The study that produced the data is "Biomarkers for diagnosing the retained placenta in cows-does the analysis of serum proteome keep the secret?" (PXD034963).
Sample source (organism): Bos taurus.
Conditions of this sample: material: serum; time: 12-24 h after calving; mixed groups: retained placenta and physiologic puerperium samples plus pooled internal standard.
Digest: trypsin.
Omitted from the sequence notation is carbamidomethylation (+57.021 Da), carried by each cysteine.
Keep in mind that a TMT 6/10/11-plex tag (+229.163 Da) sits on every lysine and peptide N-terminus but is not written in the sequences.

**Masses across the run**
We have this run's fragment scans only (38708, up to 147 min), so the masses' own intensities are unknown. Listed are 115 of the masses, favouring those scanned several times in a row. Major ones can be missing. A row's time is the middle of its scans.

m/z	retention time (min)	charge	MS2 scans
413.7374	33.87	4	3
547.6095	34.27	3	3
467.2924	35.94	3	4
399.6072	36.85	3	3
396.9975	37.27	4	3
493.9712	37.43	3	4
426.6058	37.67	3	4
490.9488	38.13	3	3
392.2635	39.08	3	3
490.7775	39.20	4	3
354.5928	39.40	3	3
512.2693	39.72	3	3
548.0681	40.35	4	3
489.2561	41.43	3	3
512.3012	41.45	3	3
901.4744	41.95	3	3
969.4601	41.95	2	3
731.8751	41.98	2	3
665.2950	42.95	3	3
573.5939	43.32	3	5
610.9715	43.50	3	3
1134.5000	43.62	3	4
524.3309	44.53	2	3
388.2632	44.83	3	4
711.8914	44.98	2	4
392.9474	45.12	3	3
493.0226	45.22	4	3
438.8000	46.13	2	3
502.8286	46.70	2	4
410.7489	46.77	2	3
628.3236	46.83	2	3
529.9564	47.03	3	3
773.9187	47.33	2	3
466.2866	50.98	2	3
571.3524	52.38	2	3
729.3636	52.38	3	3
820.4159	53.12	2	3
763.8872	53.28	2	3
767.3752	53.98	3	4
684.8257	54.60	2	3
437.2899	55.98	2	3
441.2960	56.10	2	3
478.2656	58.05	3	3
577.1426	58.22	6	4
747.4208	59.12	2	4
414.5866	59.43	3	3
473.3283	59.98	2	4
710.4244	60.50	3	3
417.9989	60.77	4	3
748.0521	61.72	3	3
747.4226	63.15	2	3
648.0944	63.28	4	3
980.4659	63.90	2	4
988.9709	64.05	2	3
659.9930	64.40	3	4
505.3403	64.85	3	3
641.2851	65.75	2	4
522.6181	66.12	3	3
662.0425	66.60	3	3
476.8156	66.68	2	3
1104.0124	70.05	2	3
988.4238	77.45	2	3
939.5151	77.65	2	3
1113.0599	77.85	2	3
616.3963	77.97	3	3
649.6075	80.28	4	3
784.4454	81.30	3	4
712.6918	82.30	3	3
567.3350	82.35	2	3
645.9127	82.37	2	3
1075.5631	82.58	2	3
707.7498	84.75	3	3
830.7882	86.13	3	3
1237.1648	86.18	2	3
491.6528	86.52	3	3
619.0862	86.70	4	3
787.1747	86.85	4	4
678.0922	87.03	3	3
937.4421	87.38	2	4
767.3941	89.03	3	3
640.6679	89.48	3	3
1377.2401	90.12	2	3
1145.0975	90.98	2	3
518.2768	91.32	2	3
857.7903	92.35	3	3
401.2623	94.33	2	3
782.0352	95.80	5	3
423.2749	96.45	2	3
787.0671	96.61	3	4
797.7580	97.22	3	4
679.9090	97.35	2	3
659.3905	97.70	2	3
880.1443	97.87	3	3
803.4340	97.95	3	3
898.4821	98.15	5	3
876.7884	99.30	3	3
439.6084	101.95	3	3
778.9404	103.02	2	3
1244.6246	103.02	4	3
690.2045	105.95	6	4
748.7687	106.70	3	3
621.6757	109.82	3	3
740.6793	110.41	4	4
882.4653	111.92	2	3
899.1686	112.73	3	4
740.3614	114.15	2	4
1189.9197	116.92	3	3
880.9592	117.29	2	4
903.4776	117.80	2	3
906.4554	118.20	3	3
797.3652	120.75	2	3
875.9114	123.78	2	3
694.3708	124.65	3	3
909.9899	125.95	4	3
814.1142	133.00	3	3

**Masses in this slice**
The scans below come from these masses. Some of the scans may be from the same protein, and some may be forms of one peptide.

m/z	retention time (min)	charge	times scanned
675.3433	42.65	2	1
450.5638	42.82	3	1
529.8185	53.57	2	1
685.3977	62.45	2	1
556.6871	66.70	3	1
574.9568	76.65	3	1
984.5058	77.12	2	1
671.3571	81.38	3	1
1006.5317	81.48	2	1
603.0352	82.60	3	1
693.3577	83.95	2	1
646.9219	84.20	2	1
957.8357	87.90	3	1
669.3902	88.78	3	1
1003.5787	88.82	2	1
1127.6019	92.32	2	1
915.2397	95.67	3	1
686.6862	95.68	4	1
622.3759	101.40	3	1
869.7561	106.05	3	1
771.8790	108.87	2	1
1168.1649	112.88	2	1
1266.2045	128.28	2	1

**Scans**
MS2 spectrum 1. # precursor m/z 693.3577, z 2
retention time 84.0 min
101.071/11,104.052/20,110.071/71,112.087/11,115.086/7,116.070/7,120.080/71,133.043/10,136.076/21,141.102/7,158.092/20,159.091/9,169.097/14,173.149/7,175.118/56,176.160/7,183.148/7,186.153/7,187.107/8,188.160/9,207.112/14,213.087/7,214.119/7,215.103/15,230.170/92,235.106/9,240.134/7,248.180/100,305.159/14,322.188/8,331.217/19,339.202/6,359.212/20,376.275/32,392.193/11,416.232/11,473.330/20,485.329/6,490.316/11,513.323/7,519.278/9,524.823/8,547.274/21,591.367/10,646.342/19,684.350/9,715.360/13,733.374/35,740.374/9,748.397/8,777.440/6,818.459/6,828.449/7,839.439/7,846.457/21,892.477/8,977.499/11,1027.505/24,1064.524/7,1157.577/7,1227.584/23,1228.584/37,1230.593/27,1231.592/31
Rank 1: EGMVSIMSFR, secure
Fragment annotation:
101.071/11 [n/a],104.052/20 [M immonium],110.071/71 [n/a],112.087/11 [R-NH3 immonium],115.086/7 [n/a],116.070/7 [n/a],120.080/71 [F immonium],133.043/10 [n/a],136.076/21 [n/a],141.102/7 [n/a],158.092/20 [y1-NH3],159.091/9 [n/a],169.097/14 [n/a],173.149/7 [n/a],175.118/56 [y1],176.160/7 [n/a],183.148/7 [n/a],186.153/7 [n/a],187.107/8 [n/a],188.160/9 [n/a],207.112/14 [n/a],213.087/7 [n/a],214.119/7 [n/a],215.103/15 [n/a],230.170/92 [whole tag],235.106/9 [n/a],240.134/7 [n/a],248.180/100 [n/a],305.159/14 [y2-NH3],322.188/8 [y2],331.217/19 [a1],339.202/6 [n/a],359.212/20 [b1],376.275/32 [n/a],392.193/11 [y3-NH3],416.232/11 [b2],473.330/20 [n/a],485.329/6 [n/a],490.316/11 [n/a],513.323/7 [n/a],519.278/9 [a3],524.823/8 [n/a],547.274/21 [b3],591.367/10 [n/a],646.342/19 [b4],684.350/9 [parent-H2O²⁺],715.360/13 [b5-H2O],733.374/35 [b5],740.374/9 [y6],748.397/8 [n/a],777.440/6 [n/a],818.459/6 [a6],828.449/7 [b6-H2O],839.439/7 [y7],846.457/21 [b6],892.477/8 [n/a],977.499/11 [b7],1027.505/24 [y9],1064.524/7 [b8],1157.577/7 [n/a],1227.584/23 [n/a],1228.584/37 [n/a],1230.593/27 [n/a],1231.592/31 [n/a]

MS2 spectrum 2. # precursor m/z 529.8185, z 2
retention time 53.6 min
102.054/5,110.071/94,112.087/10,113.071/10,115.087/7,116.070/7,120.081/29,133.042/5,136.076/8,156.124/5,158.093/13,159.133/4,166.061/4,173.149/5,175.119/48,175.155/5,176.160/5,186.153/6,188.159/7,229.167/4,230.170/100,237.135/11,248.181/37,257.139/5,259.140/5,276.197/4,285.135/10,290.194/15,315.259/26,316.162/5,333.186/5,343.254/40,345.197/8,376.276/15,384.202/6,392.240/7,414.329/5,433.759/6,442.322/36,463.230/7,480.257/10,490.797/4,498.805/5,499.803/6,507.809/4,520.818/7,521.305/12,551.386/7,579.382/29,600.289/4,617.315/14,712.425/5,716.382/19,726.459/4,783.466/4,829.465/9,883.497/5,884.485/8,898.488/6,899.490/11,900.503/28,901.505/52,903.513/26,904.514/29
Rank 1: IVHFGTR, secure
Fragment annotation:
102.054/5 [n/a],110.071/94 [H immonium],112.087/10 [R-NH3 immonium],113.071/10 [n/a],115.087/7 [n/a],116.070/7 [n/a],120.081/29 [F immonium],133.042/5 [n/a],136.076/8 [n/a],156.124/5 [n/a],158.093/13 [y1-NH3],159.133/4 [n/a],166.061/4 [n/a],173.149/5 [n/a],175.119/48 [y1],175.155/5 [n/a],176.160/5 [n/a],186.153/6 [n/a],188.159/7 [n/a],229.167/4 [n/a],230.170/100 [whole tag],237.135/11 [int VH],248.181/37 [n/a],257.139/5 [int HF-CO],259.140/5 [y2-NH3],276.197/4 [n/a],285.135/10 [int HF],290.194/15 [n/a],315.259/26 [a1],316.162/5 [y3-NH3],333.186/5 [y3],343.254/40 [b1],345.197/8 [n/a],376.276/15 [n/a],384.202/6 [int VHF],392.240/7 [b5²⁺],414.329/5 [a2],433.759/6 [b6-H2O²⁺],442.322/36 [b2],463.230/7 [y4-NH3],480.257/10 [y4],490.797/4 [n/a],498.805/5 [n/a],499.803/6 [n/a],507.809/4 [n/a],520.818/7 [parent-H2O²⁺],521.305/12 [parent-NH3²⁺],551.386/7 [a3],579.382/29 [b3],600.289/4 [y5-NH3],617.315/14 [y5],712.425/5 [n/a],716.382/19 [y6],726.459/4 [n/a],783.466/4 [b5],829.465/9 [n/a],883.497/5 [n/a],884.485/8 [n/a],898.488/6 [n/a],899.490/11 [n/a],900.503/28 [n/a],901.505/52 [n/a],903.513/26 [n/a],904.514/29 [n/a]

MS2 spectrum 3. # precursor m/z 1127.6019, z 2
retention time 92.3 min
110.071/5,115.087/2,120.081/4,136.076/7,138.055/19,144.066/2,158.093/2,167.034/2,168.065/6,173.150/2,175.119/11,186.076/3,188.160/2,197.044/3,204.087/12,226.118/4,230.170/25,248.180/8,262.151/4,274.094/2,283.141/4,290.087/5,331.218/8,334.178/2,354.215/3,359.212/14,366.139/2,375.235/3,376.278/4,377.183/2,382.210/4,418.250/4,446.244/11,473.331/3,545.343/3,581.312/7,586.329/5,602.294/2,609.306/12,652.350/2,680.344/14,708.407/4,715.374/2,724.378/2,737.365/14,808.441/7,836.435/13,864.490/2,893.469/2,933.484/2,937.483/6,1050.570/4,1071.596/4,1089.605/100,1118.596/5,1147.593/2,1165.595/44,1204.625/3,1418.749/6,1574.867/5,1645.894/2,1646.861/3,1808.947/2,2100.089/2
Rank 1: ESYAGVTLDPQGVYGIISR, secure
Fragment annotation:
110.071/5 [n/a],115.087/2 [n/a],120.081/4 [n/a],136.076/7 [Y immonium],138.055/19 [n/a],144.066/2 [n/a],158.093/2 [y1-NH3],167.034/2 [n/a],168.065/6 [n/a],173.150/2 [n/a],175.119/11 [y1],186.076/3 [n/a],188.160/2 [n/a],197.044/3 [n/a],204.087/12 [n/a],226.118/4 [int PQ],230.170/25 [whole tag],248.180/8 [n/a],262.151/4 [y2],274.094/2 [n/a],283.141/4 [int PQG],290.087/5 [n/a],331.218/8 [a1],334.178/2 [int YGI],354.215/3 [n/a],359.212/14 [b1],366.139/2 [n/a],375.235/3 [y3],376.278/4 [n/a],377.183/2 [int GVYG],382.210/4 [int PQGV],418.250/4 [a2],446.244/11 [b2],473.331/3 [n/a],545.343/3 [y5],581.312/7 [a3],586.329/5 [n/a],602.294/2 [int PQGVYG],609.306/12 [b3],652.350/2 [a4],680.344/14 [b4],708.407/4 [y6],715.374/2 [n/a],724.378/2 [n/a],737.365/14 [b5],808.441/7 [a6],836.435/13 [b6],864.490/2 [y8],893.469/2 [n/a],933.484/2 [n/a],937.483/6 [b7],1050.570/4 [b8],1071.596/4 [y10-H2O],1089.605/100 [y10],1118.596/5 [parent-H2O²⁺],1147.593/2 [b9-H2O],1165.595/44 [b9],1204.625/3 [y11],1418.749/6 [y13],1574.867/5 [y15],1645.894/2 [y16],1646.861/3 [n/a],1808.947/2 [y17],2100.089/2 [n/a]

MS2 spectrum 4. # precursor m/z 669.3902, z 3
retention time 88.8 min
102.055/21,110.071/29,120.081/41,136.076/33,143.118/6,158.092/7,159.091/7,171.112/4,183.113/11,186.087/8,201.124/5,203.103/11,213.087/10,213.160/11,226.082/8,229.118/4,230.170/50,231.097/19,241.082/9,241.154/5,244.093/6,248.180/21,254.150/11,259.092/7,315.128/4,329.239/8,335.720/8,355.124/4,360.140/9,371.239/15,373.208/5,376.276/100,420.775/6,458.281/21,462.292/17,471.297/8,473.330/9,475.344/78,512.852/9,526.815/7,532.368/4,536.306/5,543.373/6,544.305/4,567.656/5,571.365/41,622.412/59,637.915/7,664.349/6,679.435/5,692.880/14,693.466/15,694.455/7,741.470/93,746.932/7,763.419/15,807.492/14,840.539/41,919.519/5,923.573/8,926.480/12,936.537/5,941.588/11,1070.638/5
Rank 1: VEIVAVTEENAFVK, secure
Fragment annotation:
102.055/21 [E immonium],110.071/29 [n/a],120.081/41 [F immonium],136.076/33 [n/a],143.118/6 [int VA-CO],158.092/7 [int NA-CO],159.091/7 [n/a],171.112/4 [int VA],183.113/11 [int VT-H2O],186.087/8 [int NA],201.124/5 [int VT],203.103/11 [int TE-CO],213.087/10 [int TE-H2O],213.160/11 [int IV],226.082/8 [int EN-H2O],229.118/4 [n/a],230.170/50 [whole tag],231.097/19 [int TE],241.082/9 [int EE-H2O],241.154/5 [n/a],244.093/6 [int EN],248.180/21 [n/a],254.150/11 [n/a],259.092/7 [int EE],315.128/4 [int ENA],329.239/8 [b1],335.720/8 [n/a],355.124/4 [n/a],360.140/9 [int TEE],371.239/15 [n/a],373.208/5 [n/a],376.276/100 [y1],420.775/6 [n/a],458.281/21 [b2],462.292/17 [n/a],471.297/8 [n/a],473.330/9 [n/a],475.344/78 [y2],512.852/9 [n/a],526.815/7 [n/a],532.368/4 [n/a],536.306/5 [n/a],543.373/6 [a3],544.305/4 [n/a],567.656/5 [n/a],571.365/41 [b3],622.412/59 [y3],637.915/7 [n/a],664.349/6 [n/a],679.435/5 [n/a],692.880/14 [n/a],693.466/15 [n/a],694.455/7 [n/a],741.470/93 [b5],746.932/7 [n/a],763.419/15 [n/a],807.492/14 [y5],840.539/41 [b6],919.519/5 [n/a],923.573/8 [b7-H2O],926.480/12 [n/a],936.537/5 [y6],941.588/11 [b7],1070.638/5 [b8]

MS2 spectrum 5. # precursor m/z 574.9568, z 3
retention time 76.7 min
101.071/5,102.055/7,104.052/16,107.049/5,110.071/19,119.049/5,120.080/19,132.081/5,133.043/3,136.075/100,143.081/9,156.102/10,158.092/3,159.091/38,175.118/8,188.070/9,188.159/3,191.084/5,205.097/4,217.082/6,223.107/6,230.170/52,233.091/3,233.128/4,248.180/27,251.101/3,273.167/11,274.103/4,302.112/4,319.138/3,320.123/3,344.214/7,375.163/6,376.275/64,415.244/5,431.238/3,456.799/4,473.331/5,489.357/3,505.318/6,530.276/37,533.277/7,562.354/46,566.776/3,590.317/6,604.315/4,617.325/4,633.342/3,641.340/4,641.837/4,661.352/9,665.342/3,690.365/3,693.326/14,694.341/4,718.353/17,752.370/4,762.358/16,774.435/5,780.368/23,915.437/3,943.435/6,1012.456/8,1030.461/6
Rank 1: NADYSYSMWK, secure
Fragment annotation:
101.071/5 [n/a],102.055/7 [n/a],104.052/16 [M immonium],107.049/5 [n/a],110.071/19 [n/a],119.049/5 [n/a],120.080/19 [n/a],132.081/5 [n/a],133.043/3 [n/a],136.075/100 [Y immonium],143.081/9 [n/a],156.102/10 [n/a],158.092/3 [n/a],159.091/38 [W immonium],175.118/8 [n/a],188.070/9 [n/a],188.159/3 [n/a],191.084/5 [n/a],205.097/4 [n/a],217.082/6 [n/a],223.107/6 [int YS-CO],230.170/52 [whole tag],233.091/3 [int YS-H2O],233.128/4 [n/a],248.180/27 [n/a],251.101/3 [int YS],273.167/11 [y2-NH3²⁺],274.103/4 [n/a],302.112/4 [n/a],319.138/3 [n/a],320.123/3 [n/a],344.214/7 [b1],375.163/6 [n/a],376.275/64 [y1],415.244/5 [b2],431.238/3 [n/a],456.799/4 [n/a],473.331/5 [n/a],489.357/3 [n/a],505.318/6 [n/a],530.276/37 [b3],533.277/7 [n/a],562.354/46 [y2],566.776/3 [n/a],590.317/6 [n/a],604.315/4 [n/a],617.325/4 [n/a],633.342/3 [n/a],641.340/4 [n/a],641.837/4 [n/a],661.352/9 [n/a],665.342/3 [n/a],690.365/3 [n/a],693.326/14 [n/a],694.341/4 [n/a],718.353/17 [n/a],752.370/4 [n/a],762.358/16 [b5-H2O],774.435/5 [n/a],780.368/23 [b5],915.437/3 [a6],943.435/6 [b6],1012.456/8 [b7-H2O],1030.461/6 [b7]

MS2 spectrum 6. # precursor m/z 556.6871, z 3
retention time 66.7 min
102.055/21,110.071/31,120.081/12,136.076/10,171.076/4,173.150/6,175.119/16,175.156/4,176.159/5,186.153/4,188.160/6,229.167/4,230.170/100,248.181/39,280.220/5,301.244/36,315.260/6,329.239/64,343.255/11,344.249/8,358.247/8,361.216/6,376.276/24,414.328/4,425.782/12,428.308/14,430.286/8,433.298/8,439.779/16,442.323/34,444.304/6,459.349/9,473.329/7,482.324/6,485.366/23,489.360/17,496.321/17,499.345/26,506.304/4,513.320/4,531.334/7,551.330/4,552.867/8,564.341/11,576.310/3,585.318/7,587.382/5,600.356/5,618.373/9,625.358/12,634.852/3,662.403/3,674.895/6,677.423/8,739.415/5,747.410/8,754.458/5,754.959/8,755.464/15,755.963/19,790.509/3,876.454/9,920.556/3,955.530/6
Rank 1: KQYLIMGK, probable
Fragment annotation:
102.055/21 [n/a],110.071/31 [n/a],120.081/12 [n/a],136.076/10 [Y immonium],171.076/4 [n/a],173.150/6 [n/a],175.119/16 [n/a],175.156/4 [n/a],176.159/5 [n/a],186.153/4 [n/a],188.160/6 [n/a],229.167/4 [n/a],230.170/100 [whole tag],248.181/39 [n/a],280.220/5 [n/a],301.244/36 [n/a],315.260/6 [n/a],329.239/64 [n/a],343.255/11 [n/a],344.249/8 [n/a],358.247/8 [b2²⁺],361.216/6 [y7³⁺],376.276/24 [y1],414.328/4 [n/a],425.782/12 [n/a],428.308/14 [n/a],430.286/8 [n/a],433.298/8 [y2],439.779/16 [b3²⁺],442.323/34 [n/a],444.304/6 [n/a],459.349/9 [n/a],473.329/7 [n/a],482.324/6 [n/a],485.366/23 [n/a],489.360/17 [n/a],496.321/17 [b4²⁺],499.345/26 [n/a],506.304/4 [n/a],513.320/4 [n/a],531.334/7 [n/a],551.330/4 [n/a],552.867/8 [b5²⁺],564.341/11 [y3],576.310/3 [n/a],585.318/7 [n/a],587.382/5 [n/a],600.356/5 [n/a],618.373/9 [n/a],625.358/12 [n/a],634.852/3 [n/a],662.403/3 [n/a],674.895/6 [n/a],677.423/8 [y4],739.415/5 [n/a],747.410/8 [n/a],754.458/5 [n/a],754.959/8 [n/a],755.464/15 [n/a],755.963/19 [n/a],790.509/3 [y5],876.454/9 [n/a],920.556/3 [n/a],955.530/6 [n/a]

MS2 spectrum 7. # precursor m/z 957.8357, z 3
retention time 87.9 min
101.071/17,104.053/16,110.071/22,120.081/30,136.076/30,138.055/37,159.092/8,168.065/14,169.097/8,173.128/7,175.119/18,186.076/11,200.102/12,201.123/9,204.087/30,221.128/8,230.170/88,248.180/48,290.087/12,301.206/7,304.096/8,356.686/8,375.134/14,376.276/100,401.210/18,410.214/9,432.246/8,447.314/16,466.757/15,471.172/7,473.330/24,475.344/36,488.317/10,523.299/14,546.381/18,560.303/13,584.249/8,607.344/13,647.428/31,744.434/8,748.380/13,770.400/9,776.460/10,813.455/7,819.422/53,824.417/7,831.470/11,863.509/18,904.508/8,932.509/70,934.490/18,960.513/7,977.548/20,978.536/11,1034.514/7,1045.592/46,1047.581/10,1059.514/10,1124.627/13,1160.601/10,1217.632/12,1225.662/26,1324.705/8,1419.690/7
Rank 1: AMQSTALIN(+0.98)GMAQVTFNSETAVK, secure
Fragment annotation:
101.071/17 [Q immonium],104.053/16 [M immonium],110.071/22 [n/a],120.081/30 [F immonium],136.076/30 [n/a],138.055/37 [n/a],159.092/8 [n/a],168.065/14 [n/a],169.097/8 [n/a],173.128/7 [int VT-CO],175.119/18 [n/a],186.076/11 [n/a],200.102/12 [int AQ],201.123/9 [int VT],204.087/30 [n/a],221.128/8 [n/a],230.170/88 [whole tag],248.180/48 [n/a],290.087/12 [n/a],301.206/7 [b1],304.096/8 [int N(+0.98)GM],356.686/8 [n/a],375.134/14 [int N(+0.98)GMA],376.276/100 [y1],401.210/18 [n/a],410.214/9 [n/a],432.246/8 [b2],447.314/16 [n/a],466.757/15 [n/a],471.172/7 [n/a],473.330/24 [n/a],475.344/36 [y2],488.317/10 [n/a],523.299/14 [n/a],546.381/18 [y3],560.303/13 [b3],584.249/8 [n/a],607.344/13 [n/a],647.428/31 [y4],744.434/8 [n/a],748.380/13 [b5],770.400/9 [n/a],776.460/10 [y5],813.455/7 [n/a],819.422/53 [b6],824.417/7 [n/a],831.470/11 [n/a],863.509/18 [y6],904.508/8 [a7],932.509/70 [b7],934.490/18 [n/a],960.513/7 [y7-NH3],977.548/20 [y7],978.536/11 [n/a],1034.514/7 [n/a],1045.592/46 [b8],1047.581/10 [n/a],1059.514/10 [n/a],1124.627/13 [y8],1160.601/10 [b9],1217.632/12 [b10],1225.662/26 [y9],1324.705/8 [y10],1419.690/7 [b12]

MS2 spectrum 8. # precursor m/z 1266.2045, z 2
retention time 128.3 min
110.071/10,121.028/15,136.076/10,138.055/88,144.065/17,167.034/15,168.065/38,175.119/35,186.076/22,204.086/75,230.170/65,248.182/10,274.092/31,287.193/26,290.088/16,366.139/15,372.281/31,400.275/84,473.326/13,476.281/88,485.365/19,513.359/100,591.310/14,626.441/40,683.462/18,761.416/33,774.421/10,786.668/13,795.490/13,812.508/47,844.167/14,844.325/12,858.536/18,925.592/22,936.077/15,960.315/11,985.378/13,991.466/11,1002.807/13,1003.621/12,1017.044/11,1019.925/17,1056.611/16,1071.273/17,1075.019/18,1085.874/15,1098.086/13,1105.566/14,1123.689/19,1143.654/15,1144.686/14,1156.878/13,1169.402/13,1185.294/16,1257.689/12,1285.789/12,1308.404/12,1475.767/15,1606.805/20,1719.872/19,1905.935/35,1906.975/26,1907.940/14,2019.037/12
Rank 1: GLLIGEIMSAVLSQEGIDSLTR, secure
Fragment annotation:
110.071/10 [n/a],121.028/15 [n/a],136.076/10 [n/a],138.055/88 [n/a],144.065/17 [n/a],167.034/15 [n/a],168.065/38 [n/a],175.119/35 [y1],186.076/22 [n/a],204.086/75 [n/a],230.170/65 [whole tag],248.182/10 [n/a],274.092/31 [n/a],287.193/26 [b1],290.088/16 [n/a],366.139/15 [n/a],372.281/31 [a2],400.275/84 [b2],473.326/13 [n/a],476.281/88 [y4],485.365/19 [a3],513.359/100 [b3],591.310/14 [y5],626.441/40 [b4],683.462/18 [b5],761.416/33 [y7],774.421/10 [n/a],786.668/13 [n/a],795.490/13 [n/a],812.508/47 [b6],844.167/14 [n/a],844.325/12 [n/a],858.536/18 [n/a],925.592/22 [b7],936.077/15 [n/a],960.315/11 [n/a],985.378/13 [n/a],991.466/11 [n/a],1002.807/13 [n/a],1003.621/12 [n/a],1017.044/11 [n/a],1019.925/17 [n/a],1056.611/16 [n/a],1071.273/17 [n/a],1075.019/18 [n/a],1085.874/15 [n/a],1098.086/13 [n/a],1105.566/14 [n/a],1123.689/19 [n/a],1143.654/15 [b9],1144.686/14 [n/a],1156.878/13 [n/a],1169.402/13 [n/a],1185.294/16 [n/a],1257.689/12 [parent-NH3²⁺],1285.789/12 [n/a],1308.404/12 [n/a],1475.767/15 [y14],1606.805/20 [y15],1719.872/19 [y16],1905.935/35 [y18],1906.975/26 [n/a],1907.940/14 [n/a],2019.037/12 [y19]

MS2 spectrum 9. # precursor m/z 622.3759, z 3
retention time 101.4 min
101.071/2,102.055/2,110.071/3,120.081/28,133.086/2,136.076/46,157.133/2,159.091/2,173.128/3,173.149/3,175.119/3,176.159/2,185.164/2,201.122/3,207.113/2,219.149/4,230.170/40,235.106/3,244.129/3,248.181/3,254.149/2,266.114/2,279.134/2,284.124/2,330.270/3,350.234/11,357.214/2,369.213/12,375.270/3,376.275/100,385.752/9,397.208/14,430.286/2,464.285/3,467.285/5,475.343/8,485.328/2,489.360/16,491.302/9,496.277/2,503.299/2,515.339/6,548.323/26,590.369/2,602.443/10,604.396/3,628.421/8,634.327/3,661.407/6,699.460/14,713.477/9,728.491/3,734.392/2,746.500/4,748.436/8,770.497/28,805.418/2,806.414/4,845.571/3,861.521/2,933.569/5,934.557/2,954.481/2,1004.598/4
Rank 1: TLAIAAYALSLGDK, secure
Fragment annotation:
101.071/2 [n/a],102.055/2 [n/a],110.071/3 [n/a],120.081/28 [n/a],133.086/2 [n/a],136.076/46 [Y immonium],157.133/2 [n/a],159.091/2 [n/a],173.128/3 [int LS-CO],173.149/3 [n/a],175.119/3 [n/a],176.159/2 [n/a],185.164/2 [n/a],201.122/3 [int LS],207.113/2 [int AY-CO],219.149/4 [n/a],230.170/40 [whole tag],235.106/3 [int AY],244.129/3 [n/a],248.181/3 [n/a],254.149/2 [n/a],266.114/2 [n/a],279.134/2 [n/a],284.124/2 [n/a],330.270/3 [n/a],350.234/11 [n/a],357.214/2 [n/a],369.213/12 [n/a],375.270/3 [n/a],376.275/100 [y1],385.752/9 [n/a],397.208/14 [n/a],430.286/2 [n/a],464.285/3 [n/a],467.285/5 [n/a],475.343/8 [n/a],485.328/2 [n/a],489.360/16 [n/a],491.302/9 [y2],496.277/2 [n/a],503.299/2 [n/a],515.339/6 [b3],548.323/26 [y3],590.369/2 [n/a],602.443/10 [n/a],604.396/3 [n/a],628.421/8 [b4],634.327/3 [n/a],661.407/6 [y4],699.460/14 [b5],713.477/9 [n/a],728.491/3 [n/a],734.392/2 [n/a],746.500/4 [n/a],748.436/8 [y5],770.497/28 [b6],805.418/2 [n/a],806.414/4 [n/a],845.571/3 [n/a],861.521/2 [y6],933.569/5 [n/a],934.557/2 [n/a],954.481/2 [n/a],1004.598/4 [b8]

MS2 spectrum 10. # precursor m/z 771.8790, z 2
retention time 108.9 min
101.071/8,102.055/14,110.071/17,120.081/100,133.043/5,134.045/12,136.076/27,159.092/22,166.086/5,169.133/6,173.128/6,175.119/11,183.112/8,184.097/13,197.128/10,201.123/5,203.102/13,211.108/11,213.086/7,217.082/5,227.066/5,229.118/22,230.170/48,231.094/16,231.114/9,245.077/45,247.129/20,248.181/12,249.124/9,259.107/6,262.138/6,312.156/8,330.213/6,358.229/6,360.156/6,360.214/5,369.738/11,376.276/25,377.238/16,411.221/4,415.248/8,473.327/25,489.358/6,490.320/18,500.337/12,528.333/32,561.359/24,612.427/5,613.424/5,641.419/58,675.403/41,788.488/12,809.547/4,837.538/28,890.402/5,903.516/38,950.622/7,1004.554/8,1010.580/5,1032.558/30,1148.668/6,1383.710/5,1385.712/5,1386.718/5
Rank 1: FLANLDEFTED, secure
Fragment annotation:
101.071/8 [n/a],102.055/14 [E immonium],110.071/17 [n/a],120.081/100 [F immonium],133.043/5 [n/a],134.045/12 [y1],136.076/27 [n/a],159.092/22 [n/a],166.086/5 [n/a],169.133/6 [n/a],173.128/6 [n/a],175.119/11 [n/a],183.112/8 [n/a],184.097/13 [n/a],197.128/10 [n/a],201.123/5 [n/a],203.102/13 [n/a],211.108/11 [n/a],213.086/7 [n/a],217.082/5 [n/a],227.066/5 [n/a],229.118/22 [n/a],230.170/48 [whole tag],231.094/16 [n/a],231.114/9 [n/a],245.077/45 [y2-H2O],247.129/20 [n/a],248.181/12 [n/a],249.124/9 [n/a],259.107/6 [n/a],262.138/6 [n/a],312.156/8 [n/a],330.213/6 [n/a],358.229/6 [n/a],360.156/6 [n/a],360.214/5 [n/a],369.738/11 [n/a],376.276/25 [n/a],377.238/16 [b1],411.221/4 [n/a],415.248/8 [n/a],473.327/25 [n/a],489.358/6 [n/a],490.320/18 [b2],500.337/12 [n/a],528.333/32 [n/a],561.359/24 [b3],612.427/5 [n/a],613.424/5 [n/a],641.419/58 [n/a],675.403/41 [b4],788.488/12 [b5],809.547/4 [n/a],837.538/28 [n/a],890.402/5 [n/a],903.516/38 [b6],950.622/7 [n/a],1004.554/8 [n/a],1010.580/5 [n/a],1032.558/30 [b7],1148.668/6 [n/a],1383.710/5 [n/a],1385.712/5 [n/a],1386.718/5 [n/a]

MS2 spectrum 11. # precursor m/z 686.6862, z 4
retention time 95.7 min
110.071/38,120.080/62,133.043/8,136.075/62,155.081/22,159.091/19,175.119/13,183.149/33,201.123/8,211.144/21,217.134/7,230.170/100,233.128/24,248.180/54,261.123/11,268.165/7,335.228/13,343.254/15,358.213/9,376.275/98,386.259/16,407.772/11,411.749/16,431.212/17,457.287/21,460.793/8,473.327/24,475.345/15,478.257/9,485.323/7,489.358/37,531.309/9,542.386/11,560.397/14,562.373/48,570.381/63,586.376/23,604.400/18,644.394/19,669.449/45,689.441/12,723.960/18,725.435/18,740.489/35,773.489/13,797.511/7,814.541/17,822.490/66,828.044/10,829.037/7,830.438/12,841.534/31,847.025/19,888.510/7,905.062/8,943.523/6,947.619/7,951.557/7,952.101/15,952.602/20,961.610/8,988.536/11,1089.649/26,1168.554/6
Rank 1: LNLVATPLFVKPGIPYSVK, secure
Fragment annotation:
110.071/38 [n/a],120.080/62 [F immonium],133.043/8 [n/a],136.075/62 [Y immonium],155.081/22 [int PG],159.091/19 [n/a],175.119/13 [n/a],183.149/33 [int PL-CO],201.123/8 [n/a],211.144/21 [int PL],217.134/7 [n/a],230.170/100 [whole tag],233.128/24 [int PY-CO],248.180/54 [n/a],261.123/11 [int PY],268.165/7 [int PGI],335.228/13 [n/a],343.254/15 [b1],358.213/9 [int PLF],376.275/98 [y1],386.259/16 [n/a],407.772/11 [n/a],411.749/16 [y5²⁺],431.212/17 [n/a],457.287/21 [n/a],460.793/8 [n/a],473.327/24 [n/a],475.345/15 [y2],478.257/9 [n/a],485.323/7 [n/a],489.358/37 [n/a],531.309/9 [n/a],542.386/11 [a3],560.397/14 [n/a],562.373/48 [y3],570.381/63 [b3],586.376/23 [n/a],604.400/18 [int FVK],644.394/19 [n/a],669.449/45 [b4],689.441/12 [n/a],723.960/18 [y9²⁺],725.435/18 [y4],740.489/35 [b5],773.489/13 [y10²⁺],797.511/7 [n/a],814.541/17 [int PLFVK],822.490/66 [y5],828.044/10 [b11²⁺],829.037/7 [n/a],830.438/12 [n/a],841.534/31 [b6],847.025/19 [y11²⁺],888.510/7 [n/a],905.062/8 [b13²⁺],943.523/6 [n/a],947.619/7 [n/a],951.557/7 [n/a],952.101/15 [y13²⁺],952.602/20 [b14-H2O²⁺],961.610/8 [b14²⁺],988.536/11 [n/a],1089.649/26 [y8],1168.554/6 [n/a]

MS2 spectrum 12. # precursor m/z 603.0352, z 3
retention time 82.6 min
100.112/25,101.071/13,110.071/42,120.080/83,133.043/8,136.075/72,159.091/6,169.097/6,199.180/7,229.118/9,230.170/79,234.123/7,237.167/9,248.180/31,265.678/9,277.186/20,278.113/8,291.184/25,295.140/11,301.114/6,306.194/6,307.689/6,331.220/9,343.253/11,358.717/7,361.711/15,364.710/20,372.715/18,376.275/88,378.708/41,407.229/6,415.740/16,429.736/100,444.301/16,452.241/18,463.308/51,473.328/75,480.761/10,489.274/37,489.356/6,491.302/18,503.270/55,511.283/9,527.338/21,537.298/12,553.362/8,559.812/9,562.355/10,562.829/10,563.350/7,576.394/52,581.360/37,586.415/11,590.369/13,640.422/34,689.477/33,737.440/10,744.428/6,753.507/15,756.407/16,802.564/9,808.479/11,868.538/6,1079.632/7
Rank 1: ITHYNFLILSK, secure
Fragment annotation:
100.112/25 [n/a],101.071/13 [n/a],110.071/42 [H immonium],120.080/83 [F immonium],133.043/8 [n/a],136.075/72 [Y immonium],159.091/6 [n/a],169.097/6 [n/a],199.180/7 [n/a],229.118/9 [n/a],230.170/79 [whole tag],234.123/7 [n/a],237.167/9 [n/a],248.180/31 [n/a],265.678/9 [n/a],277.186/20 [n/a],278.113/8 [int YN],291.184/25 [b3²⁺],295.140/11 [n/a],301.114/6 [n/a],306.194/6 [n/a],307.689/6 [n/a],331.220/9 [n/a],343.253/11 [b1],358.717/7 [n/a],361.711/15 [n/a],364.710/20 [n/a],372.715/18 [b4²⁺],376.275/88 [y1],378.708/41 [n/a],407.229/6 [n/a],415.740/16 [n/a],429.736/100 [b5²⁺],444.301/16 [b2],452.241/18 [n/a],463.308/51 [y2],473.328/75 [n/a],480.761/10 [n/a],489.274/37 [n/a],489.356/6 [n/a],491.302/18 [n/a],503.270/55 [b6²⁺],511.283/9 [n/a],527.338/21 [n/a],537.298/12 [n/a],553.362/8 [a3],559.812/9 [b7²⁺],562.355/10 [n/a],562.829/10 [n/a],563.350/7 [b3-H2O],576.394/52 [y3],581.360/37 [b3],586.415/11 [n/a],590.369/13 [n/a],640.422/34 [n/a],689.477/33 [y4],737.440/10 [n/a],744.428/6 [b4],753.507/15 [n/a],756.407/16 [n/a],802.564/9 [y5],808.479/11 [n/a],868.538/6 [n/a],1079.632/7 [n/a]

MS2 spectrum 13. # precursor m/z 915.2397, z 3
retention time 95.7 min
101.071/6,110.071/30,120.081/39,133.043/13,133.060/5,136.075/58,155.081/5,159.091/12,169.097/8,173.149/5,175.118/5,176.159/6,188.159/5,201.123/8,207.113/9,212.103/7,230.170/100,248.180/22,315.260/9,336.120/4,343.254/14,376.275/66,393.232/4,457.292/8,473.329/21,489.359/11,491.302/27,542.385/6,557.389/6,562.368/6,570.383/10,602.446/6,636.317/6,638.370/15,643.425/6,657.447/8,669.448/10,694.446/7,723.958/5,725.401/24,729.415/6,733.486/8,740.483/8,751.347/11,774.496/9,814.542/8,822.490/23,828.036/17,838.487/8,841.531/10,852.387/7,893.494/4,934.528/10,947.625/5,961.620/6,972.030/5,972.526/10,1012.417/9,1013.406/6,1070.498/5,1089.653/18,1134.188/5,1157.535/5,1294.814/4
Same neutral mass as scan 11, at another charge and at about the same time. The peaks in common include scan 11's b6, b11²⁺, b14²⁺, y1, y3, y5, y8 and y9²⁺.
Rank 1: LNLVATPLFVKPGIPYSVK, secure
Fragment annotation:
101.071/6 [n/a],110.071/30 [n/a],120.081/39 [F immonium],133.043/13 [n/a],133.060/5 [n/a],136.075/58 [Y immonium],155.081/5 [n/a],159.091/12 [n/a],169.097/8 [n/a],173.149/5 [n/a],175.118/5 [n/a],176.159/6 [n/a],188.159/5 [n/a],201.123/8 [n/a],207.113/9 [n/a],212.103/7 [n/a],230.170/100 [whole tag],248.180/22 [n/a],315.260/9 [a1],336.120/4 [n/a],343.254/14 [b1],376.275/66 [y1],393.232/4 [n/a],457.292/8 [b2],473.329/21 [n/a],489.359/11 [n/a],491.302/27 [n/a],542.385/6 [a3],557.389/6 [n/a],562.368/6 [y3],570.383/10 [b3],602.446/6 [n/a],636.317/6 [n/a],638.370/15 [n/a],643.425/6 [n/a],657.447/8 [n/a],669.448/10 [b4],694.446/7 [n/a],723.958/5 [y9²⁺],725.401/24 [n/a],729.415/6 [n/a],733.486/8 [n/a],740.483/8 [b5],751.347/11 [n/a],774.496/9 [n/a],814.542/8 [int PLFVK],822.490/23 [y5],828.036/17 [b11²⁺],838.487/8 [n/a],841.531/10 [b6],852.387/7 [n/a],893.494/4 [n/a],934.528/10 [n/a],947.625/5 [n/a],961.620/6 [b14²⁺],972.030/5 [n/a],972.526/10 [n/a],1012.417/9 [n/a],1013.406/6 [n/a],1070.498/5 [n/a],1089.653/18 [y8],1134.188/5 [n/a],1157.535/5 [n/a],1294.814/4 [n/a]

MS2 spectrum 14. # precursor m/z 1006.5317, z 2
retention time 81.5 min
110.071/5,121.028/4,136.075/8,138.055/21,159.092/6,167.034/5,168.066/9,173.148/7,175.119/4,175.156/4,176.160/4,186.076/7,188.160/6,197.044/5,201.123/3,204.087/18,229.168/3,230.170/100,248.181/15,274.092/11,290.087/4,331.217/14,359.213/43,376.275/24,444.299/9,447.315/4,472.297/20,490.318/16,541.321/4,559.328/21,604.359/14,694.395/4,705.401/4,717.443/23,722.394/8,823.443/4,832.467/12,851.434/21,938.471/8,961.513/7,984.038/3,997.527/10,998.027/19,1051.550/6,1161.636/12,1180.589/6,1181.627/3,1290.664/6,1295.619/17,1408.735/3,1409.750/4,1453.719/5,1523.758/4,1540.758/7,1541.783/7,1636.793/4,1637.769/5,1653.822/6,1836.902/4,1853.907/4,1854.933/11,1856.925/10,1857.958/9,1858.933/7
Rank 1: ELSYESLEDLNNK, secure
Fragment annotation:
110.071/5 [n/a],121.028/4 [n/a],136.075/8 [Y immonium],138.055/21 [n/a],159.092/6 [n/a],167.034/5 [n/a],168.066/9 [n/a],173.148/7 [n/a],175.119/4 [n/a],175.156/4 [n/a],176.160/4 [n/a],186.076/7 [n/a],188.160/6 [n/a],197.044/5 [n/a],201.123/3 [int LS],204.087/18 [n/a],229.168/3 [n/a],230.170/100 [whole tag],248.181/15 [n/a],274.092/11 [n/a],290.087/4 [n/a],331.217/14 [a1],359.213/43 [b1],376.275/24 [y1],444.299/9 [a2],447.315/4 [n/a],472.297/20 [b2],490.318/16 [y2],541.321/4 [b3-H2O],559.328/21 [b3],604.359/14 [y3],694.395/4 [a4],705.401/4 [n/a],717.443/23 [y4],722.394/8 [b4],823.443/4 [a5],832.467/12 [y5],851.434/21 [b5],938.471/8 [b6],961.513/7 [y6],984.038/3 [n/a],997.527/10 [parent-H2O²⁺],998.027/19 [parent-NH3²⁺],1051.550/6 [b7],1161.636/12 [y8],1180.589/6 [b8],1181.627/3 [n/a],1290.664/6 [y9],1295.619/17 [b9],1408.735/3 [n/a],1409.750/4 [n/a],1453.719/5 [y10],1523.758/4 [y11-NH3],1540.758/7 [y11],1541.783/7 [n/a],1636.793/4 [b12],1637.769/5 [n/a],1653.822/6 [n/a],1836.902/4 [n/a],1853.907/4 [n/a],1854.933/11 [n/a],1856.925/10 [n/a],1857.958/9 [n/a],1858.933/7 [n/a]

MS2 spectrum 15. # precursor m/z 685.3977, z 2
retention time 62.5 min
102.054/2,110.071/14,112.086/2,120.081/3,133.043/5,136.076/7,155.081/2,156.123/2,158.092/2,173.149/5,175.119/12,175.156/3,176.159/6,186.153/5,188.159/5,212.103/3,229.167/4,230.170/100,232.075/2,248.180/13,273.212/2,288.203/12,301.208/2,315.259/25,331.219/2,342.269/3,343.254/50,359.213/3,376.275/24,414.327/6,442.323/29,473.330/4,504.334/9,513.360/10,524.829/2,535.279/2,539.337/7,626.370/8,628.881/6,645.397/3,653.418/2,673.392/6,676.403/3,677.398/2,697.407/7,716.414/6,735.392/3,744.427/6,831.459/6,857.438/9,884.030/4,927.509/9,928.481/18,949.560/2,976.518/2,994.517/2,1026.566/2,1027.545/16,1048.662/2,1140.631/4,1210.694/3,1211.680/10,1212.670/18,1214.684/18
Rank 1: IVACASYK, secure
Fragment annotation:
102.054/2 [n/a],110.071/14 [n/a],112.086/2 [n/a],120.081/3 [n/a],133.043/5 [C(cam) immonium],136.076/7 [Y immonium],155.081/2 [n/a],156.123/2 [n/a],158.092/2 [n/a],173.149/5 [n/a],175.119/12 [n/a],175.156/3 [n/a],176.159/6 [n/a],186.153/5 [n/a],188.159/5 [n/a],212.103/3 [n/a],229.167/4 [n/a],230.170/100 [whole tag],232.075/2 [int AC],248.180/13 [n/a],273.212/2 [n/a],288.203/12 [n/a],301.208/2 [n/a],315.259/25 [a1],331.219/2 [n/a],342.269/3 [n/a],343.254/50 [b1],359.213/3 [n/a],376.275/24 [y1],414.327/6 [a2],442.323/29 [b2],473.330/4 [n/a],504.334/9 [n/a],513.360/10 [b3],524.829/2 [n/a],535.279/2 [n/a],539.337/7 [y2],626.370/8 [y3],628.881/6 [n/a],645.397/3 [a4],653.418/2 [n/a],673.392/6 [b4],676.403/3 [n/a],677.398/2 [n/a],697.407/7 [y4],716.414/6 [n/a],735.392/3 [n/a],744.427/6 [b5],831.459/6 [b6],857.438/9 [y5],884.030/4 [n/a],927.509/9 [n/a],928.481/18 [y6],949.560/2 [n/a],976.518/2 [b7-H2O],994.517/2 [b7],1026.566/2 [n/a],1027.545/16 [y7],1048.662/2 [n/a],1140.631/4 [n/a],1210.694/3 [n/a],1211.680/10 [n/a],1212.670/18 [n/a],1214.684/18 [n/a]

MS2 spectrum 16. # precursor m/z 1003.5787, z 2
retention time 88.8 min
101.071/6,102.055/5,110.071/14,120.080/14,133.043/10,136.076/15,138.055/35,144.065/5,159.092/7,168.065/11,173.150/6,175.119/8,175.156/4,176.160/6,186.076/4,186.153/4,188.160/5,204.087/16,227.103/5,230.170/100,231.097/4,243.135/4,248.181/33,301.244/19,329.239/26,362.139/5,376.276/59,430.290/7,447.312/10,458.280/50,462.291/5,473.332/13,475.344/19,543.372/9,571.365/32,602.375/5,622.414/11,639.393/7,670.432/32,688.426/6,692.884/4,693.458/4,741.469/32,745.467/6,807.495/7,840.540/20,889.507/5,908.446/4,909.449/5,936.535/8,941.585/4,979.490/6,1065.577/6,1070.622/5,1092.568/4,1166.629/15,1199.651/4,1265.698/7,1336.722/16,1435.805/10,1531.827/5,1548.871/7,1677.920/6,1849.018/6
Same neutral mass as scan 4, in a different charge state and at about the same time. Shared peaks include that scan's b6, b7, b8, y1, y2, y3, y5 and y6.
Rank 1: VEIVAVTEENAFVK, secure
Fragment annotation:
101.071/6 [n/a],102.055/5 [E immonium],110.071/14 [n/a],120.080/14 [F immonium],133.043/10 [n/a],136.076/15 [n/a],138.055/35 [n/a],144.065/5 [n/a],159.092/7 [n/a],168.065/11 [n/a],173.150/6 [n/a],175.119/8 [n/a],175.156/4 [n/a],176.160/6 [n/a],186.076/4 [n/a],186.153/4 [n/a],188.160/5 [n/a],204.087/16 [n/a],227.103/5 [n/a],230.170/100 [whole tag],231.097/4 [int TE],243.135/4 [int EI],248.181/33 [n/a],301.244/19 [a1],329.239/26 [b1],362.139/5 [n/a],376.276/59 [y1],430.290/7 [a2],447.312/10 [n/a],458.280/50 [b2],462.291/5 [n/a],473.332/13 [n/a],475.344/19 [y2],543.372/9 [a3],571.365/32 [b3],602.375/5 [n/a],622.414/11 [y3],639.393/7 [n/a],670.432/32 [b4],688.426/6 [n/a],692.884/4 [n/a],693.458/4 [y4],741.469/32 [b5],745.467/6 [n/a],807.495/7 [y5],840.540/20 [b6],889.507/5 [n/a],908.446/4 [n/a],909.449/5 [n/a],936.535/8 [y6],941.585/4 [b7],979.490/6 [n/a],1065.577/6 [y7],1070.622/5 [b8],1092.568/4 [n/a],1166.629/15 [y8],1199.651/4 [n/a],1265.698/7 [y9],1336.722/16 [y10],1435.805/10 [y11],1531.827/5 [b12],1548.871/7 [y12],1677.920/6 [y13],1849.018/6 [n/a]

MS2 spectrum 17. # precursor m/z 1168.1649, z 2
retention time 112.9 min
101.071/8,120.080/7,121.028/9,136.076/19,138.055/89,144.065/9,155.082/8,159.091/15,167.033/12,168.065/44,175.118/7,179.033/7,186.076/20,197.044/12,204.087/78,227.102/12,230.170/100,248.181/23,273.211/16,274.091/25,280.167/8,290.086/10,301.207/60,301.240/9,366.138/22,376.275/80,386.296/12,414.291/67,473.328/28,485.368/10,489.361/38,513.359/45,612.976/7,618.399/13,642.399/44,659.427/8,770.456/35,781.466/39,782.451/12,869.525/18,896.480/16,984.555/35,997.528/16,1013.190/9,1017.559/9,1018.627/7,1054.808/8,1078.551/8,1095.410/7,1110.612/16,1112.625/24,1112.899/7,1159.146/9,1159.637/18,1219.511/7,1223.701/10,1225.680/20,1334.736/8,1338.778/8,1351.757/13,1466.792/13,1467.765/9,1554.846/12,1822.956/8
Rank 1: ALVEQVDQLLTDYEIK, secure
Fragment annotation:
101.071/8 [Q immonium],120.080/7 [n/a],121.028/9 [n/a],136.076/19 [Y immonium],138.055/89 [n/a],144.065/9 [n/a],155.082/8 [n/a],159.091/15 [n/a],167.033/12 [n/a],168.065/44 [n/a],175.118/7 [n/a],179.033/7 [n/a],186.076/20 [n/a],197.044/12 [n/a],204.087/78 [n/a],227.102/12 [n/a],230.170/100 [whole tag],248.181/23 [n/a],273.211/16 [a1],274.091/25 [n/a],280.167/8 [n/a],290.086/10 [n/a],301.207/60 [b1],301.240/9 [n/a],366.138/22 [n/a],376.275/80 [y1],386.296/12 [a2],414.291/67 [b2],473.328/28 [n/a],485.368/10 [a3],489.361/38 [y2],513.359/45 [b3],612.976/7 [n/a],618.399/13 [y3],642.399/44 [b4],659.427/8 [n/a],770.456/35 [b5],781.466/39 [y4],782.451/12 [n/a],869.525/18 [b6],896.480/16 [y5],984.555/35 [b7],997.528/16 [y6],1013.190/9 [n/a],1017.559/9 [n/a],1018.627/7 [n/a],1054.808/8 [n/a],1078.551/8 [n/a],1095.410/7 [n/a],1110.612/16 [y7],1112.625/24 [b8],1112.899/7 [n/a],1159.146/9 [parent-H2O²⁺],1159.637/18 [parent-NH3²⁺],1219.511/7 [n/a],1223.701/10 [y8],1225.680/20 [b9],1334.736/8 [y9-NH3],1338.778/8 [b10],1351.757/13 [y9],1466.792/13 [y10],1467.765/9 [n/a],1554.846/12 [b12],1822.956/8 [y13]

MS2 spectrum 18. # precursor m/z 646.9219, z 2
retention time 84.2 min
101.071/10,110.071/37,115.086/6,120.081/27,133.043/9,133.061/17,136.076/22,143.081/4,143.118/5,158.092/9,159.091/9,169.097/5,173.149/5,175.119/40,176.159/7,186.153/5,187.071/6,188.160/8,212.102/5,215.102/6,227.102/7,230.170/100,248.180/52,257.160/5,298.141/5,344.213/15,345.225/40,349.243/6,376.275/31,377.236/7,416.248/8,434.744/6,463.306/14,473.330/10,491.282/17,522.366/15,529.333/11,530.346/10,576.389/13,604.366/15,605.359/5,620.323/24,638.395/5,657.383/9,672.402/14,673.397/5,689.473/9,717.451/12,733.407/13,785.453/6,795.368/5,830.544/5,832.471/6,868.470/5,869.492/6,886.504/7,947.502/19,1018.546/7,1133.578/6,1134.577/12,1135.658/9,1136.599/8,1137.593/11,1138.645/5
Compared with scan 12, this peptide measures about 514.25 Da lighter. Recurring here: scan 12's y1, y2, y3 and y4.
Rank 1: NFLILSK, secure
Fragment annotation:
101.071/10 [n/a],110.071/37 [n/a],115.086/6 [n/a],120.081/27 [F immonium],133.043/9 [n/a],133.061/17 [n/a],136.076/22 [n/a],143.081/4 [n/a],143.118/5 [n/a],158.092/9 [n/a],159.091/9 [n/a],169.097/5 [n/a],173.149/5 [n/a],175.119/40 [n/a],176.159/7 [n/a],186.153/5 [n/a],187.071/6 [n/a],188.160/8 [n/a],212.102/5 [n/a],215.102/6 [n/a],227.102/7 [n/a],230.170/100 [whole tag],248.180/52 [n/a],257.160/5 [n/a],298.141/5 [n/a],344.213/15 [b1],345.225/40 [n/a],349.243/6 [n/a],376.275/31 [y1],377.236/7 [n/a],416.248/8 [n/a],434.744/6 [n/a],463.306/14 [y2],473.330/10 [n/a],491.282/17 [b2],522.366/15 [n/a],529.333/11 [n/a],530.346/10 [n/a],576.389/13 [y3],604.366/15 [b3],605.359/5 [n/a],620.323/24 [n/a],638.395/5 [n/a],657.383/9 [n/a],672.402/14 [n/a],673.397/5 [n/a],689.473/9 [y4],717.451/12 [b4],733.407/13 [n/a],785.453/6 [n/a],795.368/5 [n/a],830.544/5 [b5],832.471/6 [n/a],868.470/5 [n/a],869.492/6 [n/a],886.504/7 [n/a],947.502/19 [n/a],1018.546/7 [n/a],1133.578/6 [n/a],1134.577/12 [n/a],1135.658/9 [n/a],1136.599/8 [n/a],1137.593/11 [n/a],1138.645/5 [n/a]

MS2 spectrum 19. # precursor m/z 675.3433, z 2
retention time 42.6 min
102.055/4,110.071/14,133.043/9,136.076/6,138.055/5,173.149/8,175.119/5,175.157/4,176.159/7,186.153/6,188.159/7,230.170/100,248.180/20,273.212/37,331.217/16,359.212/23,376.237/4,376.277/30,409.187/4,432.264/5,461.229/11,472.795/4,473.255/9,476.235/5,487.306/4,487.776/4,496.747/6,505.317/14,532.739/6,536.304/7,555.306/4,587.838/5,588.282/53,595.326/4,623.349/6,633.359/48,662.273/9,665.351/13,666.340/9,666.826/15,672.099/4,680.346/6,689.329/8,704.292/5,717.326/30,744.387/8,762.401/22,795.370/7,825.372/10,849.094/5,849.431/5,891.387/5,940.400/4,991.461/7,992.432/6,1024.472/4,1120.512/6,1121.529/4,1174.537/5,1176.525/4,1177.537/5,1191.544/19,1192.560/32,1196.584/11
Rank 1: ENDEPCK, secure
Fragment annotation:
102.055/4 [E immonium],110.071/14 [n/a],133.043/9 [C(cam) immonium],136.076/6 [n/a],138.055/5 [n/a],173.149/8 [n/a],175.119/5 [n/a],175.157/4 [n/a],176.159/7 [n/a],186.153/6 [n/a],188.159/7 [n/a],230.170/100 [whole tag],248.180/20 [n/a],273.212/37 [n/a],331.217/16 [a1],359.212/23 [b1],376.237/4 [n/a],376.277/30 [y1],409.187/4 [n/a],432.264/5 [n/a],461.229/11 [n/a],472.795/4 [n/a],473.255/9 [b2],476.235/5 [n/a],487.306/4 [n/a],487.776/4 [n/a],496.747/6 [n/a],505.317/14 [n/a],532.739/6 [n/a],536.304/7 [y2],555.306/4 [n/a],587.838/5 [n/a],588.282/53 [b3],595.326/4 [n/a],623.349/6 [n/a],633.359/48 [y3],662.273/9 [n/a],665.351/13 [n/a],666.340/9 [parent-H2O²⁺],666.826/15 [parent-NH3²⁺],672.099/4 [n/a],680.346/6 [n/a],689.329/8 [a4],704.292/5 [n/a],717.326/30 [b4],744.387/8 [y4-H2O],762.401/22 [y4],795.370/7 [n/a],825.372/10 [n/a],849.094/5 [n/a],849.431/5 [n/a],891.387/5 [n/a],940.400/4 [n/a],991.461/7 [y6],992.432/6 [n/a],1024.472/4 [n/a],1120.512/6 [n/a],1121.529/4 [n/a],1174.537/5 [n/a],1176.525/4 [n/a],1177.537/5 [n/a],1191.544/19 [n/a],1192.560/32 [n/a],1196.584/11 [n/a]

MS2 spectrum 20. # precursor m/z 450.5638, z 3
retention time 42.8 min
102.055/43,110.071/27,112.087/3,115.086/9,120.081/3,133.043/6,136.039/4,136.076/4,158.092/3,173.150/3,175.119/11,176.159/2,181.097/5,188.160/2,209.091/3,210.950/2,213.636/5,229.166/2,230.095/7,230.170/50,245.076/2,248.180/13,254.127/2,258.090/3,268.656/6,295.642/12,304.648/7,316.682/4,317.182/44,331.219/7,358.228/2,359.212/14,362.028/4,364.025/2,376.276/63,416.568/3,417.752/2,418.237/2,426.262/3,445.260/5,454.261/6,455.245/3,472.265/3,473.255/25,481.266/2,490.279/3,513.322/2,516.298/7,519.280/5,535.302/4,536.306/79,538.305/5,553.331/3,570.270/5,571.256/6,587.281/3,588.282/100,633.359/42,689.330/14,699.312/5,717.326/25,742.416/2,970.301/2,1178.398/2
Same neutral mass as scan 19, at another charge and at about the same time. The peaks in common include scan 19's b1, b2, b3, b4, y1, y2 and y3.
Rank 1: ENDEPCK, secure
Fragment annotation:
102.055/43 [E immonium],110.071/27 [n/a],112.087/3 [n/a],115.086/9 [n/a],120.081/3 [n/a],133.043/6 [C(cam) immonium],136.039/4 [n/a],136.076/4 [n/a],158.092/3 [n/a],173.150/3 [n/a],175.119/11 [n/a],176.159/2 [n/a],181.097/5 [n/a],188.160/2 [n/a],209.091/3 [n/a],210.950/2 [n/a],213.636/5 [n/a],229.166/2 [n/a],230.095/7 [int PC-CO],230.170/50 [whole tag],245.076/2 [int DE],248.180/13 [n/a],254.127/2 [n/a],258.090/3 [int PC],268.656/6 [y2²⁺],295.642/12 [n/a],304.648/7 [n/a],316.682/4 [n/a],317.182/44 [y3²⁺],331.219/7 [a1],358.228/2 [n/a],359.212/14 [b1],362.028/4 [n/a],364.025/2 [n/a],376.276/63 [y1],416.568/3 [n/a],417.752/2 [n/a],418.237/2 [n/a],426.262/3 [n/a],445.260/5 [a2],454.261/6 [n/a],455.245/3 [b2-H2O],472.265/3 [n/a],473.255/25 [b2],481.266/2 [n/a],490.279/3 [n/a],513.322/2 [n/a],516.298/7 [n/a],519.280/5 [y2-NH3],535.302/4 [n/a],536.306/79 [y2],538.305/5 [n/a],553.331/3 [n/a],570.270/5 [b3-H2O],571.256/6 [b3-NH3],587.281/3 [n/a],588.282/100 [b3],633.359/42 [y3],689.330/14 [a4],699.312/5 [b4-H2O],717.326/25 [b4],742.416/2 [n/a],970.301/2 [n/a],1178.398/2 [n/a]

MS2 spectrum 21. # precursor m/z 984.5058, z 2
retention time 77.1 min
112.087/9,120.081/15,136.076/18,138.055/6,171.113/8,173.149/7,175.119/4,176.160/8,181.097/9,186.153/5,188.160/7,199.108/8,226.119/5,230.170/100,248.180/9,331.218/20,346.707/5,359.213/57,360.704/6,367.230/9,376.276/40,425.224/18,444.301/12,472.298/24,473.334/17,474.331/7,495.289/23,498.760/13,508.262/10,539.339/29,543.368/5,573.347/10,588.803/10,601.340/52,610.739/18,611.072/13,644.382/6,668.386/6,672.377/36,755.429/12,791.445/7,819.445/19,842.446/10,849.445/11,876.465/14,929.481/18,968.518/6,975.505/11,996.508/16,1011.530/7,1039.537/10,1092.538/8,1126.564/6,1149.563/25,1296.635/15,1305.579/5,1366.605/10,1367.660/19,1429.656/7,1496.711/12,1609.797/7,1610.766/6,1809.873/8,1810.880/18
Rank 1: EIEAFGYSSSEYK, secure
Fragment annotation:
112.087/9 [n/a],120.081/15 [F immonium],136.076/18 [Y immonium],138.055/6 [n/a],171.113/8 [n/a],173.149/7 [n/a],175.119/4 [n/a],176.160/8 [n/a],181.097/9 [n/a],186.153/5 [n/a],188.160/7 [n/a],199.108/8 [n/a],226.119/5 [n/a],230.170/100 [whole tag],248.180/9 [n/a],331.218/20 [a1],346.707/5 [n/a],359.213/57 [b1],360.704/6 [n/a],367.230/9 [n/a],376.276/40 [y1],425.224/18 [n/a],444.301/12 [a2],472.298/24 [b2],473.334/17 [n/a],474.331/7 [n/a],495.289/23 [n/a],498.760/13 [n/a],508.262/10 [n/a],539.339/29 [y2],543.368/5 [n/a],573.347/10 [a3],588.803/10 [n/a],601.340/52 [b3],610.739/18 [n/a],611.072/13 [n/a],644.382/6 [a4],668.386/6 [y3],672.377/36 [b4],755.429/12 [n/a],791.445/7 [a5],819.445/19 [b5],842.446/10 [y5],849.445/11 [n/a],876.465/14 [b6],929.481/18 [y6],968.518/6 [n/a],975.505/11 [parent-H2O²⁺],996.508/16 [n/a],1011.530/7 [a7],1039.537/10 [b7],1092.538/8 [y7],1126.564/6 [b8],1149.563/25 [y8],1296.635/15 [y9],1305.579/5 [n/a],1366.605/10 [n/a],1367.660/19 [y10],1429.656/7 [b11],1496.711/12 [y11],1609.797/7 [y12],1610.766/6 [n/a],1809.873/8 [n/a],1810.880/18 [n/a]

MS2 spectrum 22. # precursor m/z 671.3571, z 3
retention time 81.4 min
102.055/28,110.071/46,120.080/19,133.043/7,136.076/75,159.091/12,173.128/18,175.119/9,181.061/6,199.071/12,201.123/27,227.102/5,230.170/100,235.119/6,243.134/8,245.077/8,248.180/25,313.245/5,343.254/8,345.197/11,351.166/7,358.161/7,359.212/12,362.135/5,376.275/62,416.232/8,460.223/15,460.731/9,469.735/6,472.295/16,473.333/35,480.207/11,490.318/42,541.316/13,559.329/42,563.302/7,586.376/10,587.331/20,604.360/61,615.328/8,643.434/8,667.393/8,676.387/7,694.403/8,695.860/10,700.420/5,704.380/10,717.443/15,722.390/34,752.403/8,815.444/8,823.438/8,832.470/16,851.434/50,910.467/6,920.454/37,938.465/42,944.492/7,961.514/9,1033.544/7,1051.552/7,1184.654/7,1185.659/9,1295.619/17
The same neutral mass as scan 14, in a different charge state and at about the same time. Shared peaks include scan 14's b7, b9, y1, y2, y3, y4, y5 and y6.
Rank 1: ELSYESLEDLNNK, secure
Fragment annotation:
102.055/28 [E immonium],110.071/46 [n/a],120.080/19 [n/a],133.043/7 [n/a],136.076/75 [Y immonium],159.091/12 [n/a],173.128/18 [int LS-CO],175.119/9 [n/a],181.061/6 [n/a],199.071/12 [n/a],201.123/27 [int LS],227.102/5 [n/a],230.170/100 [whole tag],235.119/6 [n/a],243.134/8 [int LE],245.077/8 [int ED],248.180/25 [n/a],313.245/5 [n/a],343.254/8 [n/a],345.197/11 [n/a],351.166/7 [n/a],358.161/7 [int LED],359.212/12 [b1],362.135/5 [n/a],376.275/62 [y1],416.232/8 [n/a],460.223/15 [n/a],460.731/9 [n/a],469.735/6 [n/a],472.295/16 [b2],473.333/35 [n/a],480.207/11 [n/a],490.318/42 [y2],541.316/13 [b3-H2O],559.329/42 [b3],563.302/7 [n/a],586.376/10 [n/a],587.331/20 [y3-NH3],604.360/61 [y3],615.328/8 [n/a],643.434/8 [n/a],667.393/8 [n/a],676.387/7 [n/a],694.403/8 [n/a],695.860/10 [n/a],700.420/5 [y4-NH3],704.380/10 [b4-H2O],717.443/15 [y4],722.390/34 [b4],752.403/8 [n/a],815.444/8 [y5-NH3],823.438/8 [a5],832.470/16 [y5],851.434/50 [b5],910.467/6 [a6],920.454/37 [b6-H2O],938.465/42 [b6],944.492/7 [y6-NH3],961.514/9 [y6],1033.544/7 [b7-H2O],1051.552/7 [b7],1184.654/7 [n/a],1185.659/9 [n/a],1295.619/17 [b9]

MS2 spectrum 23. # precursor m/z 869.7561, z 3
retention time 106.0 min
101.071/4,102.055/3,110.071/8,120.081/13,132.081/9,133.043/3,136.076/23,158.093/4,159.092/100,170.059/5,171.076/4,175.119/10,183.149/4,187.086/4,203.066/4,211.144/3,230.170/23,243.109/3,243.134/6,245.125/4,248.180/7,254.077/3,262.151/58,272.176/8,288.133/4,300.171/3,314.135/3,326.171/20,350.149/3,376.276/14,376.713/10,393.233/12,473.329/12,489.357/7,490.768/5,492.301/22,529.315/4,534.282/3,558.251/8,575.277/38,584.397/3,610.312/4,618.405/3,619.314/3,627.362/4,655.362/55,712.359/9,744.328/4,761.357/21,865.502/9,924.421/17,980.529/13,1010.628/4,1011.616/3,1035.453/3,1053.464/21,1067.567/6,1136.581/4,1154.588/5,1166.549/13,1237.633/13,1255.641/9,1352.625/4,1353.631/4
Rank 1: YVYPLDSSTWIEYWPTDSR, secure
Fragment annotation:
101.071/4 [n/a],102.055/3 [E immonium],110.071/8 [n/a],120.081/13 [n/a],132.081/9 [n/a],133.043/3 [n/a],136.076/23 [Y immonium],158.093/4 [y1-NH3],159.092/100 [W immonium],170.059/5 [n/a],171.076/4 [n/a],175.119/10 [y1],183.149/4 [int PL-CO],187.086/4 [n/a],203.066/4 [int DS],211.144/3 [int PL],230.170/23 [whole tag],243.109/3 [n/a],243.134/6 [int IE],245.125/4 [y2-NH3],248.180/7 [n/a],254.077/3 [n/a],262.151/58 [y2],272.176/8 [int WI-CO],288.133/4 [int TW],300.171/3 [int WI],314.135/3 [int PTD],326.171/20 [int PLD],350.149/3 [int YW],376.276/14 [n/a],376.713/10 [n/a],393.233/12 [b1],473.329/12 [n/a],489.357/7 [n/a],490.768/5 [n/a],492.301/22 [b2],529.315/4 [n/a],534.282/3 [n/a],558.251/8 [y5-NH3],575.277/38 [y5],584.397/3 [n/a],610.312/4 [n/a],618.405/3 [n/a],619.314/3 [n/a],627.362/4 [n/a],655.362/55 [b3],712.359/9 [n/a],744.328/4 [y6-NH3],761.357/21 [y6],865.502/9 [b5],924.421/17 [y7],980.529/13 [b6],1010.628/4 [n/a],1011.616/3 [n/a],1035.453/3 [y8-H2O],1053.464/21 [y8],1067.567/6 [b7],1136.581/4 [b8-H2O],1154.588/5 [b8],1166.549/13 [y9],1237.633/13 [b9-H2O],1255.641/9 [b9],1352.625/4 [y10],1353.631/4 [y10 M+1]

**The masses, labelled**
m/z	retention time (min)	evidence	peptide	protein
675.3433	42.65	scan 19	ENDEPCK	Complement C5 (F1MY85)
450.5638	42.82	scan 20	ENDEPCK	Complement C5 (F1MY85)
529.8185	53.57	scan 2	IVHFGTR	Complement C5 (F1MY85)
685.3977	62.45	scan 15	IVACASYK	Complement C5 (F1MY85)
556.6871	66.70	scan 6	KQYLIMGK	Complement C5 (F1MY85)
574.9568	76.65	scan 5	NADYSYSMWK	Complement C5 (F1MY85)
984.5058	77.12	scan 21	EIEAFGYSSSEYK	Complement C5 (F1MY85)
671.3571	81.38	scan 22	ELSYESLEDLNNK	Complement C5 (F1MY85)
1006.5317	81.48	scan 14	ELSYESLEDLNNK	Complement C5 (F1MY85)
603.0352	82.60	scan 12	ITHYNFLILSK	Complement C5 (F1MY85)
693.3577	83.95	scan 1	EGMVSIMSFR	Complement C5 (F1MY85)
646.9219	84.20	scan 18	NFLILSK	Complement C5 (F1MY85)
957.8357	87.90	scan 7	AMQSTALIN(+0.98)GMAQVTFNSETAVK	Complement C5 (F1MY85)
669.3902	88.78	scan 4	VEIVAVTEENAFVK	Complement C5 (F1MY85)
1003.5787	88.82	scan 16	VEIVAVTEENAFVK	Complement C5 (F1MY85)
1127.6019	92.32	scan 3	ESYAGVTLDPQGVYGIISR	Complement C5 (F1MY85)
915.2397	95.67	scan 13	LNLVATPLFVKPGIPYSVK	Complement C5 (F1MY85)
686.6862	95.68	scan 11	LNLVATPLFVKPGIPYSVK	Complement C5 (F1MY85)
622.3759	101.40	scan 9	TLAIAAYALSLGDK	Complement C5 (F1MY85)
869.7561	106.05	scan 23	YVYPLDSSTWIEYWPTDSR	Complement C5 (F1MY85)
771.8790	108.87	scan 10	FLANLDEFTED	Complement C5 (F1MY85)
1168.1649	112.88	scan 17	ALVEQVDQLLTDYEIK	Complement C5 (F1MY85)
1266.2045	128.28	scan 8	GLLIGEIMSAVLSQEGIDSLTR	Complement C5 (F1MY85)

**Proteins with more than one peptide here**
- Scans 1, 2, 3, 4, 5, 6, 7, 8, 9, 10, 11, 12, 13, 14, 15, 16, 17, 18, 19, 20, 21, 22 and 23: 19 peptides of Complement C5 (C5, F1MY85). These scans cover residues 286-321, 354-372, 496-506, 509-515, 664-670, 937-955, 981-1002, 1051-1070, 1187-1200, 1386-1398, 1400-1407, 1439-1454, 1561-1574, 1613-1620, 1633-1651 and 1658-1668 of its 1677 residues.